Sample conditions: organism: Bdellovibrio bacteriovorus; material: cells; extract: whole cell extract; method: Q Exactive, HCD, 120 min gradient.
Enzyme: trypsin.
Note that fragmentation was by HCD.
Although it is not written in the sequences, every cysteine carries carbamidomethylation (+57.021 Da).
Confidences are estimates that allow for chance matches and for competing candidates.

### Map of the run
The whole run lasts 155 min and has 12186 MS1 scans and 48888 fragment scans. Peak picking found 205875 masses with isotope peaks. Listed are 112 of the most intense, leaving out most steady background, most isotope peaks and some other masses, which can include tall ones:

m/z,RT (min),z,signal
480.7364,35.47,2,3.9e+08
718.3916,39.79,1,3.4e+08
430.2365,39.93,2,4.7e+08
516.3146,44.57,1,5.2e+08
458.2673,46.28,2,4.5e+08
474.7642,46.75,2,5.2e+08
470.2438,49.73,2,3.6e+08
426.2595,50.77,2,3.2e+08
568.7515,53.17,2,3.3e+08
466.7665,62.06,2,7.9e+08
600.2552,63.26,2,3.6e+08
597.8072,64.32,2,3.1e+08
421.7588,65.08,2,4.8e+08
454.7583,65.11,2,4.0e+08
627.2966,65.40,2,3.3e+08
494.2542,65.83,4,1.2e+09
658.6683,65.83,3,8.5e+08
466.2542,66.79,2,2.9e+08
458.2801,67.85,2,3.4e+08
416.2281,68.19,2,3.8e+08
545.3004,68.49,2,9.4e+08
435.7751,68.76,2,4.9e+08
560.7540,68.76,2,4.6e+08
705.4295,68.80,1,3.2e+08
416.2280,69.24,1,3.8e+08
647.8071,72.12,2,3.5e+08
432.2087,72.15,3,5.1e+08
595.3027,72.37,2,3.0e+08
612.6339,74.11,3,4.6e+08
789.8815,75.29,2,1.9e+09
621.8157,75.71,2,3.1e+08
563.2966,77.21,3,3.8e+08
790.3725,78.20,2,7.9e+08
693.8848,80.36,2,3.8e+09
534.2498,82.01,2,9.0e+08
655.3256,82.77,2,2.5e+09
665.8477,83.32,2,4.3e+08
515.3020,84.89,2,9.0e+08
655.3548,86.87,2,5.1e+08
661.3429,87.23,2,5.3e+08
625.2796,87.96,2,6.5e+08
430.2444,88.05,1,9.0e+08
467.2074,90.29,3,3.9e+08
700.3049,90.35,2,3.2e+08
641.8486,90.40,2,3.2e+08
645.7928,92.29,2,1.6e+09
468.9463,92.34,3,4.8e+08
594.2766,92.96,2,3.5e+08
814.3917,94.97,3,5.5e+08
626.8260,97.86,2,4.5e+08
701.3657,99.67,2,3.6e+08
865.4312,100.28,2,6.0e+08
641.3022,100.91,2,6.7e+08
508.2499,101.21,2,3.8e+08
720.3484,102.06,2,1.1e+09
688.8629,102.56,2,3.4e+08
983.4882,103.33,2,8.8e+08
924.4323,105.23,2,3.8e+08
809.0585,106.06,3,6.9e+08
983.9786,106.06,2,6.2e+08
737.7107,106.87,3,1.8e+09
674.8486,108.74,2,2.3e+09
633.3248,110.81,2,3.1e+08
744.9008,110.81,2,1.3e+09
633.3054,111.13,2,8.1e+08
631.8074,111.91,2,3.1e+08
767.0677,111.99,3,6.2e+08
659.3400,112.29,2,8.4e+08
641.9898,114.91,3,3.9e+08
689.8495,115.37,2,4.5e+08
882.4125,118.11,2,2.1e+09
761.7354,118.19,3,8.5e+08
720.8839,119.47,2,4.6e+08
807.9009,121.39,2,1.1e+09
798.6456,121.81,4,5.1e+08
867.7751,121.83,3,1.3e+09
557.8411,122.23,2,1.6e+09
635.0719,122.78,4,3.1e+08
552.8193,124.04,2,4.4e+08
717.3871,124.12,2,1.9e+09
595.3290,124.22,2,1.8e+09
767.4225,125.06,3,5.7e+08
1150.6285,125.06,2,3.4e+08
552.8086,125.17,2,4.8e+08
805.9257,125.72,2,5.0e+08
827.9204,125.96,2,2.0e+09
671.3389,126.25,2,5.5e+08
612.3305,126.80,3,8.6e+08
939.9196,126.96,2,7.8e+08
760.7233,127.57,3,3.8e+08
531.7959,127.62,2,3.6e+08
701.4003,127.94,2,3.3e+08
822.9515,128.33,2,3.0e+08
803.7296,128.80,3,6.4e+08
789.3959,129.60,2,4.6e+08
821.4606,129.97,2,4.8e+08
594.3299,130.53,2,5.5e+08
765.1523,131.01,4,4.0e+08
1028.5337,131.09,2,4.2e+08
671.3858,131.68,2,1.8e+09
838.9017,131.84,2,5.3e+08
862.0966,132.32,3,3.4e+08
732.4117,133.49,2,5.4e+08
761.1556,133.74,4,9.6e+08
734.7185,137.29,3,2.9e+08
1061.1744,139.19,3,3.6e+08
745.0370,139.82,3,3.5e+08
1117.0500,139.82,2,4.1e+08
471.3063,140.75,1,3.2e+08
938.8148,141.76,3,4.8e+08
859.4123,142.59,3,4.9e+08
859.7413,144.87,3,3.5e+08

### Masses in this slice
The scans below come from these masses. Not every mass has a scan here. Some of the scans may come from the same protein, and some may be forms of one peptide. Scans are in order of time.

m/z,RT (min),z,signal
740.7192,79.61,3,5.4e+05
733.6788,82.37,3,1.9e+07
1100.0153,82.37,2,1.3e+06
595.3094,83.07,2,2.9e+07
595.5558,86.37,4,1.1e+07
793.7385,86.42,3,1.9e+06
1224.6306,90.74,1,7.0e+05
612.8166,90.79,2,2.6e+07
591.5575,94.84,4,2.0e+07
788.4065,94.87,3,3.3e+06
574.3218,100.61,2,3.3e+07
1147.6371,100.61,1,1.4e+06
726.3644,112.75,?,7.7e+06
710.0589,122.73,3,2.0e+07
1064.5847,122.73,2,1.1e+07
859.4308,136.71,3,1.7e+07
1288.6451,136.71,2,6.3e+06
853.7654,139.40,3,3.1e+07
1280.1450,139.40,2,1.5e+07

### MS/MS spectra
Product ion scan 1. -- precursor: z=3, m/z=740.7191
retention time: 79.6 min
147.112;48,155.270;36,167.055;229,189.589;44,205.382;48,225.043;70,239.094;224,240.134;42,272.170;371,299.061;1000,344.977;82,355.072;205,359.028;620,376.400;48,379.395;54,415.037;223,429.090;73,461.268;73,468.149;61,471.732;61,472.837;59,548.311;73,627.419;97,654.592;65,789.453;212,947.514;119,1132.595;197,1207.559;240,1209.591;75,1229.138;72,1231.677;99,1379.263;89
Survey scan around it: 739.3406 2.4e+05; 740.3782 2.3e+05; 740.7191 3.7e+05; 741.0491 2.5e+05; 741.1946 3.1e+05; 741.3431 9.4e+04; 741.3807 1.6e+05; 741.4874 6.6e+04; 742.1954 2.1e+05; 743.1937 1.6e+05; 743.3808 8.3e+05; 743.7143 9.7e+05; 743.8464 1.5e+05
Best hit: QM[+15.9949]DGKVDVVVGGAGTGGTLSGVAK as its M+1 isotope (prob. 90%)
Fragment ions: 147.112 y1 | 461.268 y5 | 789.453 y9 | 947.514 y11 | 1132.595 y14 | 1231.677 y15

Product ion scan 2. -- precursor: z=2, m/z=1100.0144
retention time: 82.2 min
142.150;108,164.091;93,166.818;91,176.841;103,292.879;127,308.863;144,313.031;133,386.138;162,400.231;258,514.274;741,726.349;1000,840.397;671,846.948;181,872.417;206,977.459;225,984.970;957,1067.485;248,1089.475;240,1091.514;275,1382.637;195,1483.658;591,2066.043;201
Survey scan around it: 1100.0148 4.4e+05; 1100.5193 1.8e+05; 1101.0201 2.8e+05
Best hit: ETPGAFLTNQYHNPDNPQR (prob. 99%)
Fragment ions: 400.231 y3 | 514.274 y4 | 726.349 y6 | 840.397 y7 | 872.417 y14²⁺ | 977.459 y8 | 984.970 y17²⁺ | 1091.514 p-NH3²⁺ | 1382.637 y11 | 1483.658 y12

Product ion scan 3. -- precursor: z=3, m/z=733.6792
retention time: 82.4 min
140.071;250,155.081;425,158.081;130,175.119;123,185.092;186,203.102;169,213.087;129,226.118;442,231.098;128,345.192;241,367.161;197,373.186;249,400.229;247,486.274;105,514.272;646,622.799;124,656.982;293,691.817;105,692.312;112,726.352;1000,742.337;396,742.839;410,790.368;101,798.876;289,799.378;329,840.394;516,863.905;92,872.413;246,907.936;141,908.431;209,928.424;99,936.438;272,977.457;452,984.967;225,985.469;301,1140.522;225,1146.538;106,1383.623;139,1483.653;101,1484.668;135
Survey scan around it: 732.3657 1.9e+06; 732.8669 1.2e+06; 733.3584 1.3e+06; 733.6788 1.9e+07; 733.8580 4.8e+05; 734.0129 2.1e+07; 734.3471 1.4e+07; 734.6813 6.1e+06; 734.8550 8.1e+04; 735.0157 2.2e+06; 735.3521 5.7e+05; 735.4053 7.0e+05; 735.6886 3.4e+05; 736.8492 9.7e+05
The same neutral mass as scan 2, at another charge and at about the same time. Shared peaks include that scan's y3, y4, y6, y7, y8, y12, y14²⁺ and y17²⁺.
Best hit: ETPGAFLTNQYHNPDNPQR (prob. 99%)
Fragment ions: 155.081 int. PG | 175.119 y1 | 203.102 a2 | 213.087 b2-H2O | 226.118 int. PQ | 231.098 b2 | 367.161 b4-H2O | 373.186 int. PGAF | 400.229 y3 | 486.274 int. PGAFL | 514.272 y4 | 656.982 y17³⁺ | 691.817 y11²⁺ | 726.352 y6 | 742.337 y12²⁺ | 742.839 y12²⁺ M+1 | 790.368 y13-NH3²⁺ | 798.876 y13²⁺ | 799.378 y13²⁺ M+1 | 840.394 y7 | 863.905 y14-NH3²⁺ | 872.413 y14²⁺ | 907.936 y15²⁺ | 908.431 y15²⁺ M+1 | 936.438 y16²⁺ | 977.457 y8 | 984.967 y17²⁺ | 985.469 y17²⁺ M+1 | 1140.522 y9 | 1483.653 y12 | 1484.668 y12 M+1

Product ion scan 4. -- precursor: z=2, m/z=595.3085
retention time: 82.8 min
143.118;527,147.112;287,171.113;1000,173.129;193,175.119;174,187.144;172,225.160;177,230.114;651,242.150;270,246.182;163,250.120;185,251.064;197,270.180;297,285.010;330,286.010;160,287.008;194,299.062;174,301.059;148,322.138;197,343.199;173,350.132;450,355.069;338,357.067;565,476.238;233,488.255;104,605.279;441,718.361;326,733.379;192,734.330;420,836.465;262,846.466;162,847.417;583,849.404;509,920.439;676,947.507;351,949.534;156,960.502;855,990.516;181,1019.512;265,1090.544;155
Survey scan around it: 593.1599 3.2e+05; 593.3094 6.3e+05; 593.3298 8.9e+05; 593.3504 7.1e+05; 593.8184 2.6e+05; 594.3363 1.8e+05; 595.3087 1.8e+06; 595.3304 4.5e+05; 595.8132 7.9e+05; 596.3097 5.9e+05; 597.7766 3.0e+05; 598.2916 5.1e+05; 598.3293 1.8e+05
Best hit: VAVAMIEEAEK (prob. 99%)
Fragment ions: 143.118 a2 | 147.112 y1 | 171.113 b2 | 242.150 int. AVA | 270.180 b3 | 476.238 y4 | 605.279 y5 | 718.361 y6 | 849.404 y7 | 920.439 y8 | 1019.512 y9 | 1090.544 y10

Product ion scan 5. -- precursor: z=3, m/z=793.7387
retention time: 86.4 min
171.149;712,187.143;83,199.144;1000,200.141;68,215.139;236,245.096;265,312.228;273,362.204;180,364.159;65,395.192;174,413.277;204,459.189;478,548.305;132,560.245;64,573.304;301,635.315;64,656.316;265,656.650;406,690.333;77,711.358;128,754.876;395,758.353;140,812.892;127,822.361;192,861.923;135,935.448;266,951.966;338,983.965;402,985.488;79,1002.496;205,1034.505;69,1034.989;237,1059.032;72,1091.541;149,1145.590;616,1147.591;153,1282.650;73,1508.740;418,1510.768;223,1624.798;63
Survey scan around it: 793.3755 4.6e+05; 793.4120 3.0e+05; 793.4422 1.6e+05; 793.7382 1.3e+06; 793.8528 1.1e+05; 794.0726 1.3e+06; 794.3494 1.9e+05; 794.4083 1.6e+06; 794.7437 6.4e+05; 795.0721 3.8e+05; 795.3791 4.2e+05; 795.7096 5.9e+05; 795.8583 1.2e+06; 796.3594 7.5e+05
Best hit: VVITPM[+15.9949]VDPEHPLSHYSVSQK (prob. 99%)
Fragment ions: 171.149 a2 | 187.143 int. IT-CO | 199.144 b2 | 215.139 int. IT | 245.096 int. PM[+15.9949] | 312.228 b3 | 362.204 y3 | 364.159 int. PEH | 413.277 b4 | 459.189 int. PM[+15.9949]VD | 548.305 y5 | 573.304 y10²⁺ | 711.358 y6 | 754.876 y13²⁺ | 861.923 y15²⁺ | 935.448 y8 | 951.966 y17-CH4SO²⁺ | 983.965 y17²⁺ | 1002.496 y18-CH4SO²⁺ | 1034.505 y18²⁺ | 1145.590 y10 | 1282.650 y11 | 1508.740 y13

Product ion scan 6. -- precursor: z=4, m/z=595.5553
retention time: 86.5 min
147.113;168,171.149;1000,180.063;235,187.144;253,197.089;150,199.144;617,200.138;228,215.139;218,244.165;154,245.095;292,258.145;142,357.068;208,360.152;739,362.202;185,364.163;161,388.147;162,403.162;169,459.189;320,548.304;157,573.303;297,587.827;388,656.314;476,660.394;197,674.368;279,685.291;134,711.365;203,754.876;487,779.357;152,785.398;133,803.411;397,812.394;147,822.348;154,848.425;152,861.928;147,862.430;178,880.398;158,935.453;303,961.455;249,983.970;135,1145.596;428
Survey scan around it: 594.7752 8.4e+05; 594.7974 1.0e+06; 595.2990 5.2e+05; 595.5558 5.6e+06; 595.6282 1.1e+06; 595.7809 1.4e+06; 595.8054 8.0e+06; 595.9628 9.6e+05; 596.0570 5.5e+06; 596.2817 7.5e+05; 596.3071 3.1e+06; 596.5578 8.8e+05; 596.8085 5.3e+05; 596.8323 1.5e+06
The same neutral mass as scan 5, in a different charge state and at about the same time. The peaks in common include scan 5's y5, y6, y8, y10, y10²⁺, y13²⁺, y15²⁺ and y17²⁺.
Best hit: VVITPM[+15.9949]VDPEHPLSHYSVSQK (prob. 99%)
Fragment ions: 147.113 y1 | 171.149 a2 | 187.144 int. IT-CO | 199.144 b2 | 215.139 int. IT | 245.095 int. PM[+15.9949] | 258.145 y2-NH3 | 362.202 y3 | 364.163 int. PEH | 459.189 int. PM[+15.9949]VD | 548.304 y5 | 573.303 y10²⁺ | 656.314 y17³⁺ | 685.291 int. PM[+15.9949]VDPE | 711.365 y6 | 754.876 y13²⁺ | 812.394 y14²⁺ | 848.425 y7 | 861.928 y15²⁺ | 862.430 y15²⁺ M+1 | 935.453 y8 | 983.970 y17²⁺ | 1145.596 y10

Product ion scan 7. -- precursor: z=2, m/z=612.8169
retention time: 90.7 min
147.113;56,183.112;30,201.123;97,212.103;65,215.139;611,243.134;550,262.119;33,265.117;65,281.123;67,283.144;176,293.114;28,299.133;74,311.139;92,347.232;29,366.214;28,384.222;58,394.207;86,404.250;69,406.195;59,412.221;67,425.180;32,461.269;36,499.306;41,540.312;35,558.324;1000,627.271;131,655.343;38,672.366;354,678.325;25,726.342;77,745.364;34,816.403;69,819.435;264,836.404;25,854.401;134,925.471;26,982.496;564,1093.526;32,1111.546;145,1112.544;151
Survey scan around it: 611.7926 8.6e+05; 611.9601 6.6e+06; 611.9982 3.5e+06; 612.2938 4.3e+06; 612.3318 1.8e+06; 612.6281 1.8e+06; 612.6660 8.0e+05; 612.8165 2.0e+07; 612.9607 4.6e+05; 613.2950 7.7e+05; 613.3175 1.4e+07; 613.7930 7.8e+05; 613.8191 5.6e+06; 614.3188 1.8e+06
Best hit: IEYFNPGGSIK (prob. 99%)
Fragment ions: 147.113 y1 | 183.112 int. SI-H2O | 201.123 int. SI | 212.103 int. NP | 215.139 a2 | 243.134 b2 | 262.119 int. FN | 265.117 int. EY-CO | 283.144 int. YF-CO | 293.114 int. EY | 299.133 int. PGGS | 311.139 int. YF | 347.232 y3 | 404.250 y4 | 406.195 b3 | 412.221 int. PGGSI | 425.180 int. YFN | 461.269 y5 | 540.312 y6-H2O | 558.324 y6 | 655.343 y7-NH3 | 672.366 y7 | 819.435 y8 | 982.496 y9 | 1093.526 y10-H2O | 1111.546 y10 | 1112.544 y10 M+1

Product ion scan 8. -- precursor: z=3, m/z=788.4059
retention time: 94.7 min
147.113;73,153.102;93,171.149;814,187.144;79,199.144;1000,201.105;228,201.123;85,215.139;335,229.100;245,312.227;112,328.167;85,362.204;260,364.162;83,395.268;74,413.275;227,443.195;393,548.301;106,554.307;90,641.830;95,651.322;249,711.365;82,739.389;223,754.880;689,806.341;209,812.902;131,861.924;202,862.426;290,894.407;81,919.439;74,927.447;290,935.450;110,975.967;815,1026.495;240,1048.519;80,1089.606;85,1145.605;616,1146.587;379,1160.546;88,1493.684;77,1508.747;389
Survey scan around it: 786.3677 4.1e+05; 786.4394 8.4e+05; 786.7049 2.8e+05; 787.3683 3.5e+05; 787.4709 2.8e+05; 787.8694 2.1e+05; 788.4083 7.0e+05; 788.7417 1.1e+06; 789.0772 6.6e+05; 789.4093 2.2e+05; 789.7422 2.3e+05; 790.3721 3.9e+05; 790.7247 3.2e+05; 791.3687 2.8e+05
Compared with scan 6, the neutral mass is about 16.00 Da lighter. The peaks in common include that scan's b2, y1, y3, y5, y6, y8, y13²⁺ and y15²⁺. Moved by the same mass, divided by the ion's charge: scan 6's y17²⁺ to 975.967.
Best hit: VVITPMVDPEHPLSHYSVSQK (prob. 99%)
Fragment ions: 147.113 y1 | 171.149 a2 | 187.144 int. IT-CO | 199.144 b2 | 201.105 int. PM-CO | 201.123 int. LS | 215.139 int. IT | 229.100 int. PM | 312.227 b3 | 328.167 int. PMV | 362.204 y3 | 364.162 int. PEH | 395.268 b4-H2O | 413.275 b4 | 443.195 int. PMVD | 548.301 y5 | 641.830 y11²⁺ | 711.365 y6 | 754.880 y13²⁺ | 861.924 y15²⁺ | 862.426 y15²⁺ M+1 | 927.447 y16²⁺ | 935.450 y8 | 975.967 y17²⁺ | 1026.495 y18²⁺ | 1508.747 y13

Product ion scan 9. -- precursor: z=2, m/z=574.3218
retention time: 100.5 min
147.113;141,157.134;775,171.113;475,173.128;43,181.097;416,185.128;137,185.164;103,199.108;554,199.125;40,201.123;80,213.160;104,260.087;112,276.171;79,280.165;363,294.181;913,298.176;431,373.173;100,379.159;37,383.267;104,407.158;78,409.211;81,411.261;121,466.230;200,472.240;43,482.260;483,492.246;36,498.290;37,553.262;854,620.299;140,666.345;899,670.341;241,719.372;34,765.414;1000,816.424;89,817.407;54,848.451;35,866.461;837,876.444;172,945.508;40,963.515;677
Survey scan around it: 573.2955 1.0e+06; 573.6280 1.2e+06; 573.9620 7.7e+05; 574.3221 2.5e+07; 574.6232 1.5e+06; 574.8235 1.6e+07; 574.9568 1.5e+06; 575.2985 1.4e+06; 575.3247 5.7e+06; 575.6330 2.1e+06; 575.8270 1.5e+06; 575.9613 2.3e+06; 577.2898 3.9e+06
Best hit: AIPTVISGDFK (prob. 99%)
Fragment ions: 147.113 y1 | 157.134 a2 | 171.113 int. PT-CO | 173.128 int. TV-CO | 181.097 int. PT-H2O | 185.128 b2 | 185.164 int. VI-CO | 199.108 int. PT | 201.123 int. TV | 213.160 int. VI | 260.087 int. SGD | 276.171 y2-H2O | 280.165 int. PTV-H2O | 294.181 y2 | 298.176 int. PTV | 373.173 int. ISGD | 407.158 int. SGDF | 409.211 y3 | 411.261 int. IPTV | 466.230 y4 | 482.260 y9²⁺ | 498.290 int. PTVIS | 553.262 y5 | 666.345 y6 | 765.414 y7 | 848.451 y8-H2O | 866.461 y8 | 945.508 y9-H2O | 963.515 y9

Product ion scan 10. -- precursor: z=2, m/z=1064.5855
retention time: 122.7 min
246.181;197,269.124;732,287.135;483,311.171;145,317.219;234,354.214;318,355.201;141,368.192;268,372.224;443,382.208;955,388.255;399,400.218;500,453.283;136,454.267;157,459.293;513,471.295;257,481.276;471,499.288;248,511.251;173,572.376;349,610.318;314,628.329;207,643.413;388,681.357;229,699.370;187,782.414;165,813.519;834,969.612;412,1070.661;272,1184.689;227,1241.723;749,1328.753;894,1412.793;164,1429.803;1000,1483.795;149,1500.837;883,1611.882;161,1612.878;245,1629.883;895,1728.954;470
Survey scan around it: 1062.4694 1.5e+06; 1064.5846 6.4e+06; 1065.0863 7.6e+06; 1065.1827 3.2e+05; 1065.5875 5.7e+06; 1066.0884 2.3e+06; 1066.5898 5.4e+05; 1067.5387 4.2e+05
Best hit: AGGTIVEATSGNTGVGLALAAAVK (prob. 99%)
Fragment ions: 246.181 y2 | 269.124 b4-H2O | 287.135 b4 | 317.219 y3 | 372.224 a5 | 382.208 b5-H2O | 388.255 y4 | 400.218 b5 | 459.293 y5 | 471.295 a6 | 481.276 b6-H2O | 499.288 b6 | 572.376 y6 | 610.318 b7-H2O | 628.329 b7 | 643.413 y7 | 681.357 b8-H2O | 699.370 b8 | 813.519 y9 | 969.612 y11 | 1070.661 y12 | 1184.689 y13 | 1241.723 y14 | 1328.753 y15 | 1429.803 y16 | 1500.837 y17 | 1611.882 y18-H2O | 1612.878 y18-H2O M+1 | 1629.883 y18 | 1728.954 y19

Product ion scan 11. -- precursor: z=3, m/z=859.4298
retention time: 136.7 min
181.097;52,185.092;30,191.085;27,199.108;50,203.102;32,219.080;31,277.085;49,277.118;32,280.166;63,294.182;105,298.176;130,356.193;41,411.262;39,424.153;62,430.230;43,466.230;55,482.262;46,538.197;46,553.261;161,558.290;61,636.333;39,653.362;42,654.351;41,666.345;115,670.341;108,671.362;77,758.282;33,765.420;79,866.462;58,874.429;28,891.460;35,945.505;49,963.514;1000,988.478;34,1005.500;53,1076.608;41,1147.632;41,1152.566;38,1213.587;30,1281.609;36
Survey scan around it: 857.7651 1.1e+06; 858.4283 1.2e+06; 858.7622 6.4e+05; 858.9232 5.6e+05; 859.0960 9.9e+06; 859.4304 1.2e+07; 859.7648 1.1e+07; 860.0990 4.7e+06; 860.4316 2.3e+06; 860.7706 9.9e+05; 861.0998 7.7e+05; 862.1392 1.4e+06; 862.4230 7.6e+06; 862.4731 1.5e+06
Best hit: TTLNQLGYNFEM[+15.9949]AIPTVISGDFK as its M+1 isotope (prob. 99%)
Fragment ions: 181.097 int. PT-H2O | 185.092 b2-H2O | 191.085 int. M[+15.9949]A-CO | 199.108 int. PT | 203.102 b2 | 219.080 int. M[+15.9949]A | 277.085 int. EM[+15.9949] | 277.118 int. FE | 294.182 y2 | 298.176 b3-H2O | 356.193 int. LNQ | 411.262 int. IPTV | 424.153 int. FEM[+15.9949] | 430.230 b4 | 466.230 y4 | 482.262 y9²⁺ | 538.197 int. NFEM[+15.9949] | 553.261 y5 | 558.290 b5 | 653.362 b6-H2O | 654.351 b6-NH3 | 666.345 y6 | 765.420 y7 | 866.462 y8 | 874.429 b8-NH3 | 891.460 b8 | 945.505 y9-H2O | 963.514 y9 | 988.478 b9-NH3 | 1005.500 b9 | 1076.608 y10 | 1147.632 y11 | 1152.566 b10 | 1281.609 b11

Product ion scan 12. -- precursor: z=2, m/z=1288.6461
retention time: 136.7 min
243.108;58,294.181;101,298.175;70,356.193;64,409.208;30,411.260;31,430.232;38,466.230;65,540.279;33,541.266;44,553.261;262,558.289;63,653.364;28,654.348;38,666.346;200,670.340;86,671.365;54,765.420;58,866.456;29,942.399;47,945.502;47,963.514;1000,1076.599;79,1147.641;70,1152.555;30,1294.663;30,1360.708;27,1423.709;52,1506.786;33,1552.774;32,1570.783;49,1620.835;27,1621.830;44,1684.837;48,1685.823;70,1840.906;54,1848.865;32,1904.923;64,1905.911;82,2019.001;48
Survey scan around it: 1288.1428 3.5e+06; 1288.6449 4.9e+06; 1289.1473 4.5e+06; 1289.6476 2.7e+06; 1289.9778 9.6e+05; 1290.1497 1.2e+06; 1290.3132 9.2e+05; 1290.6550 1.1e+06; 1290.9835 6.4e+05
Best hit: TTLNQLGYNFEM[+15.9949]AIPTVISGDFK as its M+1 isotope (prob. 95%)
Fragment ions: 243.108 int. NQ | 294.181 y2 | 298.175 b3-H2O | 356.193 int. LNQ | 409.208 y3 | 411.260 int. IPTV | 430.232 b4 | 466.230 y4 | 540.279 b5-H2O | 541.266 b5-NH3 | 553.261 y5 | 558.289 b5 | 653.364 b6-H2O | 654.348 b6-NH3 | 666.346 y6 | 671.365 b6 | 765.420 y7 | 866.456 y8 | 945.502 y9-H2O | 963.514 y9 | 1076.599 y10 | 1147.641 y11 | 1152.555 b10 | 1294.663 y12 | 1423.709 y13 | 1506.786 y14-CH4SO | 1552.774 y14-H2O | 1570.783 y14 | 1620.835 y15-CH4SO | 1621.830 y15-CH4SO M+1 | 1684.837 y15 | 1840.906 y17-CH4SO | 1904.923 y17 | 1905.911 y17 M+1

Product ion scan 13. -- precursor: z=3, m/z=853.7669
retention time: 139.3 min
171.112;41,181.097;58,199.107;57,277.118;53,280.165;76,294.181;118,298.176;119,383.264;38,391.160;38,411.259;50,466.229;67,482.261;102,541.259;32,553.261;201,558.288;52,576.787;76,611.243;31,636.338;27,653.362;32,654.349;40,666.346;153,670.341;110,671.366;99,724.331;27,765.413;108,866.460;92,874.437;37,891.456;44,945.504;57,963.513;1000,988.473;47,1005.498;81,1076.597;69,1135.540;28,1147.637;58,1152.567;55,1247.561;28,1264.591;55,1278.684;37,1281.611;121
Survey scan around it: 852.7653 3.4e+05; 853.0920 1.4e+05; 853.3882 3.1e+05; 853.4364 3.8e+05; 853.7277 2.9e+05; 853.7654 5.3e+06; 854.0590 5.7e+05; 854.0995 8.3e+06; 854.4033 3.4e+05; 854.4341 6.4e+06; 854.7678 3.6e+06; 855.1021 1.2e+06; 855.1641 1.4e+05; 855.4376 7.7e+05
Relative to scan 9, this peptide measures about 1411.65 Da heavier. Recurring here: scan 9's y2, y4, y5, y6, y7, y8, y9 and y9²⁺.
Best hit: TTLNQLGYNFEMAIPTVISGDFK (prob. 99%)
Fragment ions: 171.112 int. LG | 181.097 int. PT-H2O | 199.107 int. PT | 277.118 int. FE | 294.181 y2 | 298.176 b3-H2O | 391.160 int. NFE | 411.259 int. IPTV | 466.229 y4 | 482.261 y9²⁺ | 541.259 b5-NH3 | 553.261 y5 | 558.288 b5 | 653.362 b6-H2O | 654.349 b6-NH3 | 666.346 y6 | 671.366 b6 | 765.413 y7 | 866.460 y8 | 874.437 b8-NH3 | 891.456 b8 | 945.504 y9-H2O | 963.513 y9 | 988.473 b9-NH3 | 1005.498 b9 | 1076.597 y10 | 1135.540 b10-NH3 | 1147.637 y11 | 1152.567 b10 | 1264.591 b11-NH3 | 1278.684 y12 | 1281.611 b11

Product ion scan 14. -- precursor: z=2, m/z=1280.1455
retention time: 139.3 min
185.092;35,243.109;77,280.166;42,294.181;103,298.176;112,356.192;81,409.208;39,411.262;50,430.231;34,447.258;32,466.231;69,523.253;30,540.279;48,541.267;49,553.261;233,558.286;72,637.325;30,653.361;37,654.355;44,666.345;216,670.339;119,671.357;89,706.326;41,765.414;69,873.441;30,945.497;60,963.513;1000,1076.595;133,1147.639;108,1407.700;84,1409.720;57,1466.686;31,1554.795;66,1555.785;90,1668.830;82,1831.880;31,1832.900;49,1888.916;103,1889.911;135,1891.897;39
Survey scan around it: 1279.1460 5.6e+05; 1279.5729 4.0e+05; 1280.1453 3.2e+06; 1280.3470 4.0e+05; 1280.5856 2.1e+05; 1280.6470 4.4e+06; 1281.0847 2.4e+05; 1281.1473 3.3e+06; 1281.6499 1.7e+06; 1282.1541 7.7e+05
The same neutral mass as scan 13, at another charge and at about the same time. The peaks in common include scan 13's y2, y4, y5, y6, y7, y9, y10 and y11.
Best hit: TTLNQLGYNFEMAIPTVISGDFK (prob. 99%)
Fragment ions: 185.092 b2-H2O | 243.109 int. NQ | 294.181 y2 | 298.176 b3-H2O | 356.192 int. LNQ | 409.208 y3 | 411.262 int. IPTV | 430.231 b4 | 466.231 y4 | 540.279 b5-H2O | 541.267 b5-NH3 | 553.261 y5 | 558.286 b5 | 653.361 b6-H2O | 666.345 y6 | 765.414 y7 | 873.441 b8-H2O | 945.497 y9-H2O | 963.513 y9 | 1076.595 y10 | 1147.639 y11 | 1554.795 y14 | 1668.830 y15 | 1831.880 y16 | 1888.916 y17 | 1889.911 y17 M+1

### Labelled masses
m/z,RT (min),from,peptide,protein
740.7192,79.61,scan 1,QM[+15.9949]DGKVDVVVGGAGTGGTLSGVAK as its M+1 isotope,Cystathionine beta-synthase (Q6MGX3)
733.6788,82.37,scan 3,ETPGAFLTNQYHNPDNPQR,Cystathionine beta-synthase (Q6MGX3)
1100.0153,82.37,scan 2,ETPGAFLTNQYHNPDNPQR,Cystathionine beta-synthase (Q6MGX3)
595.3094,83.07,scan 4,VAVAMIEEAEK,Cystathionine beta-synthase (Q6MGX3)
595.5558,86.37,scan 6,VVITPM[+15.9949]VDPEHPLSHYSVSQK,Cystathionine beta-synthase (Q6MGX3)
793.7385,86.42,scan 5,VVITPM[+15.9949]VDPEHPLSHYSVSQK,Cystathionine beta-synthase (Q6MGX3)
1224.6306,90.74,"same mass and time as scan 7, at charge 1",IEYFNPGGSIK,Cystathionine beta-synthase (Q6MGX3)
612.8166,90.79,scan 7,IEYFNPGGSIK,Cystathionine beta-synthase (Q6MGX3)
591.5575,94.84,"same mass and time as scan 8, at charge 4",VVITPMVDPEHPLSHYSVSQK,Cystathionine beta-synthase (Q6MGX3)
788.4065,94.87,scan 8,VVITPMVDPEHPLSHYSVSQK,Cystathionine beta-synthase (Q6MGX3)
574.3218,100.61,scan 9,AIPTVISGDFK,cheX
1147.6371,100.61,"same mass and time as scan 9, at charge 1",AIPTVISGDFK,cheX
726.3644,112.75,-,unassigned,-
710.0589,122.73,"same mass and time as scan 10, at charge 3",AGGTIVEATSGNTGVGLALAAAVK,Cystathionine beta-synthase (Q6MGX3)
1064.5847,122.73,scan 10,AGGTIVEATSGNTGVGLALAAAVK,Cystathionine beta-synthase (Q6MGX3)
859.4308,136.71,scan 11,TTLNQLGYNFEM[+15.9949]AIPTVISGDFK as its M+1 isotope,cheX
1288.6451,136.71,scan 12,TTLNQLGYNFEM[+15.9949]AIPTVISGDFK as its M+1 isotope,cheX
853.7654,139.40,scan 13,TTLNQLGYNFEMAIPTVISGDFK,cheX
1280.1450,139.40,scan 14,TTLNQLGYNFEMAIPTVISGDFK,cheX

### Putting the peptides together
- Scans 1, 2, 3, 4, 5, 6, 7, 8 and 10: 6 peptides of Cystathionine beta-synthase (Bd3796, Q6MGX3). These scans cover residues 35-45, 48-58, 64-87, 114-134, 138-156 and 168-191 of its 348 residues.
- Scans 9, 11, 12, 13 and 14: 2 peptides of Putative chemotaxis protein CheX (cheX, Q6MM24). These scans cover residues 114-136 of its 166 residues.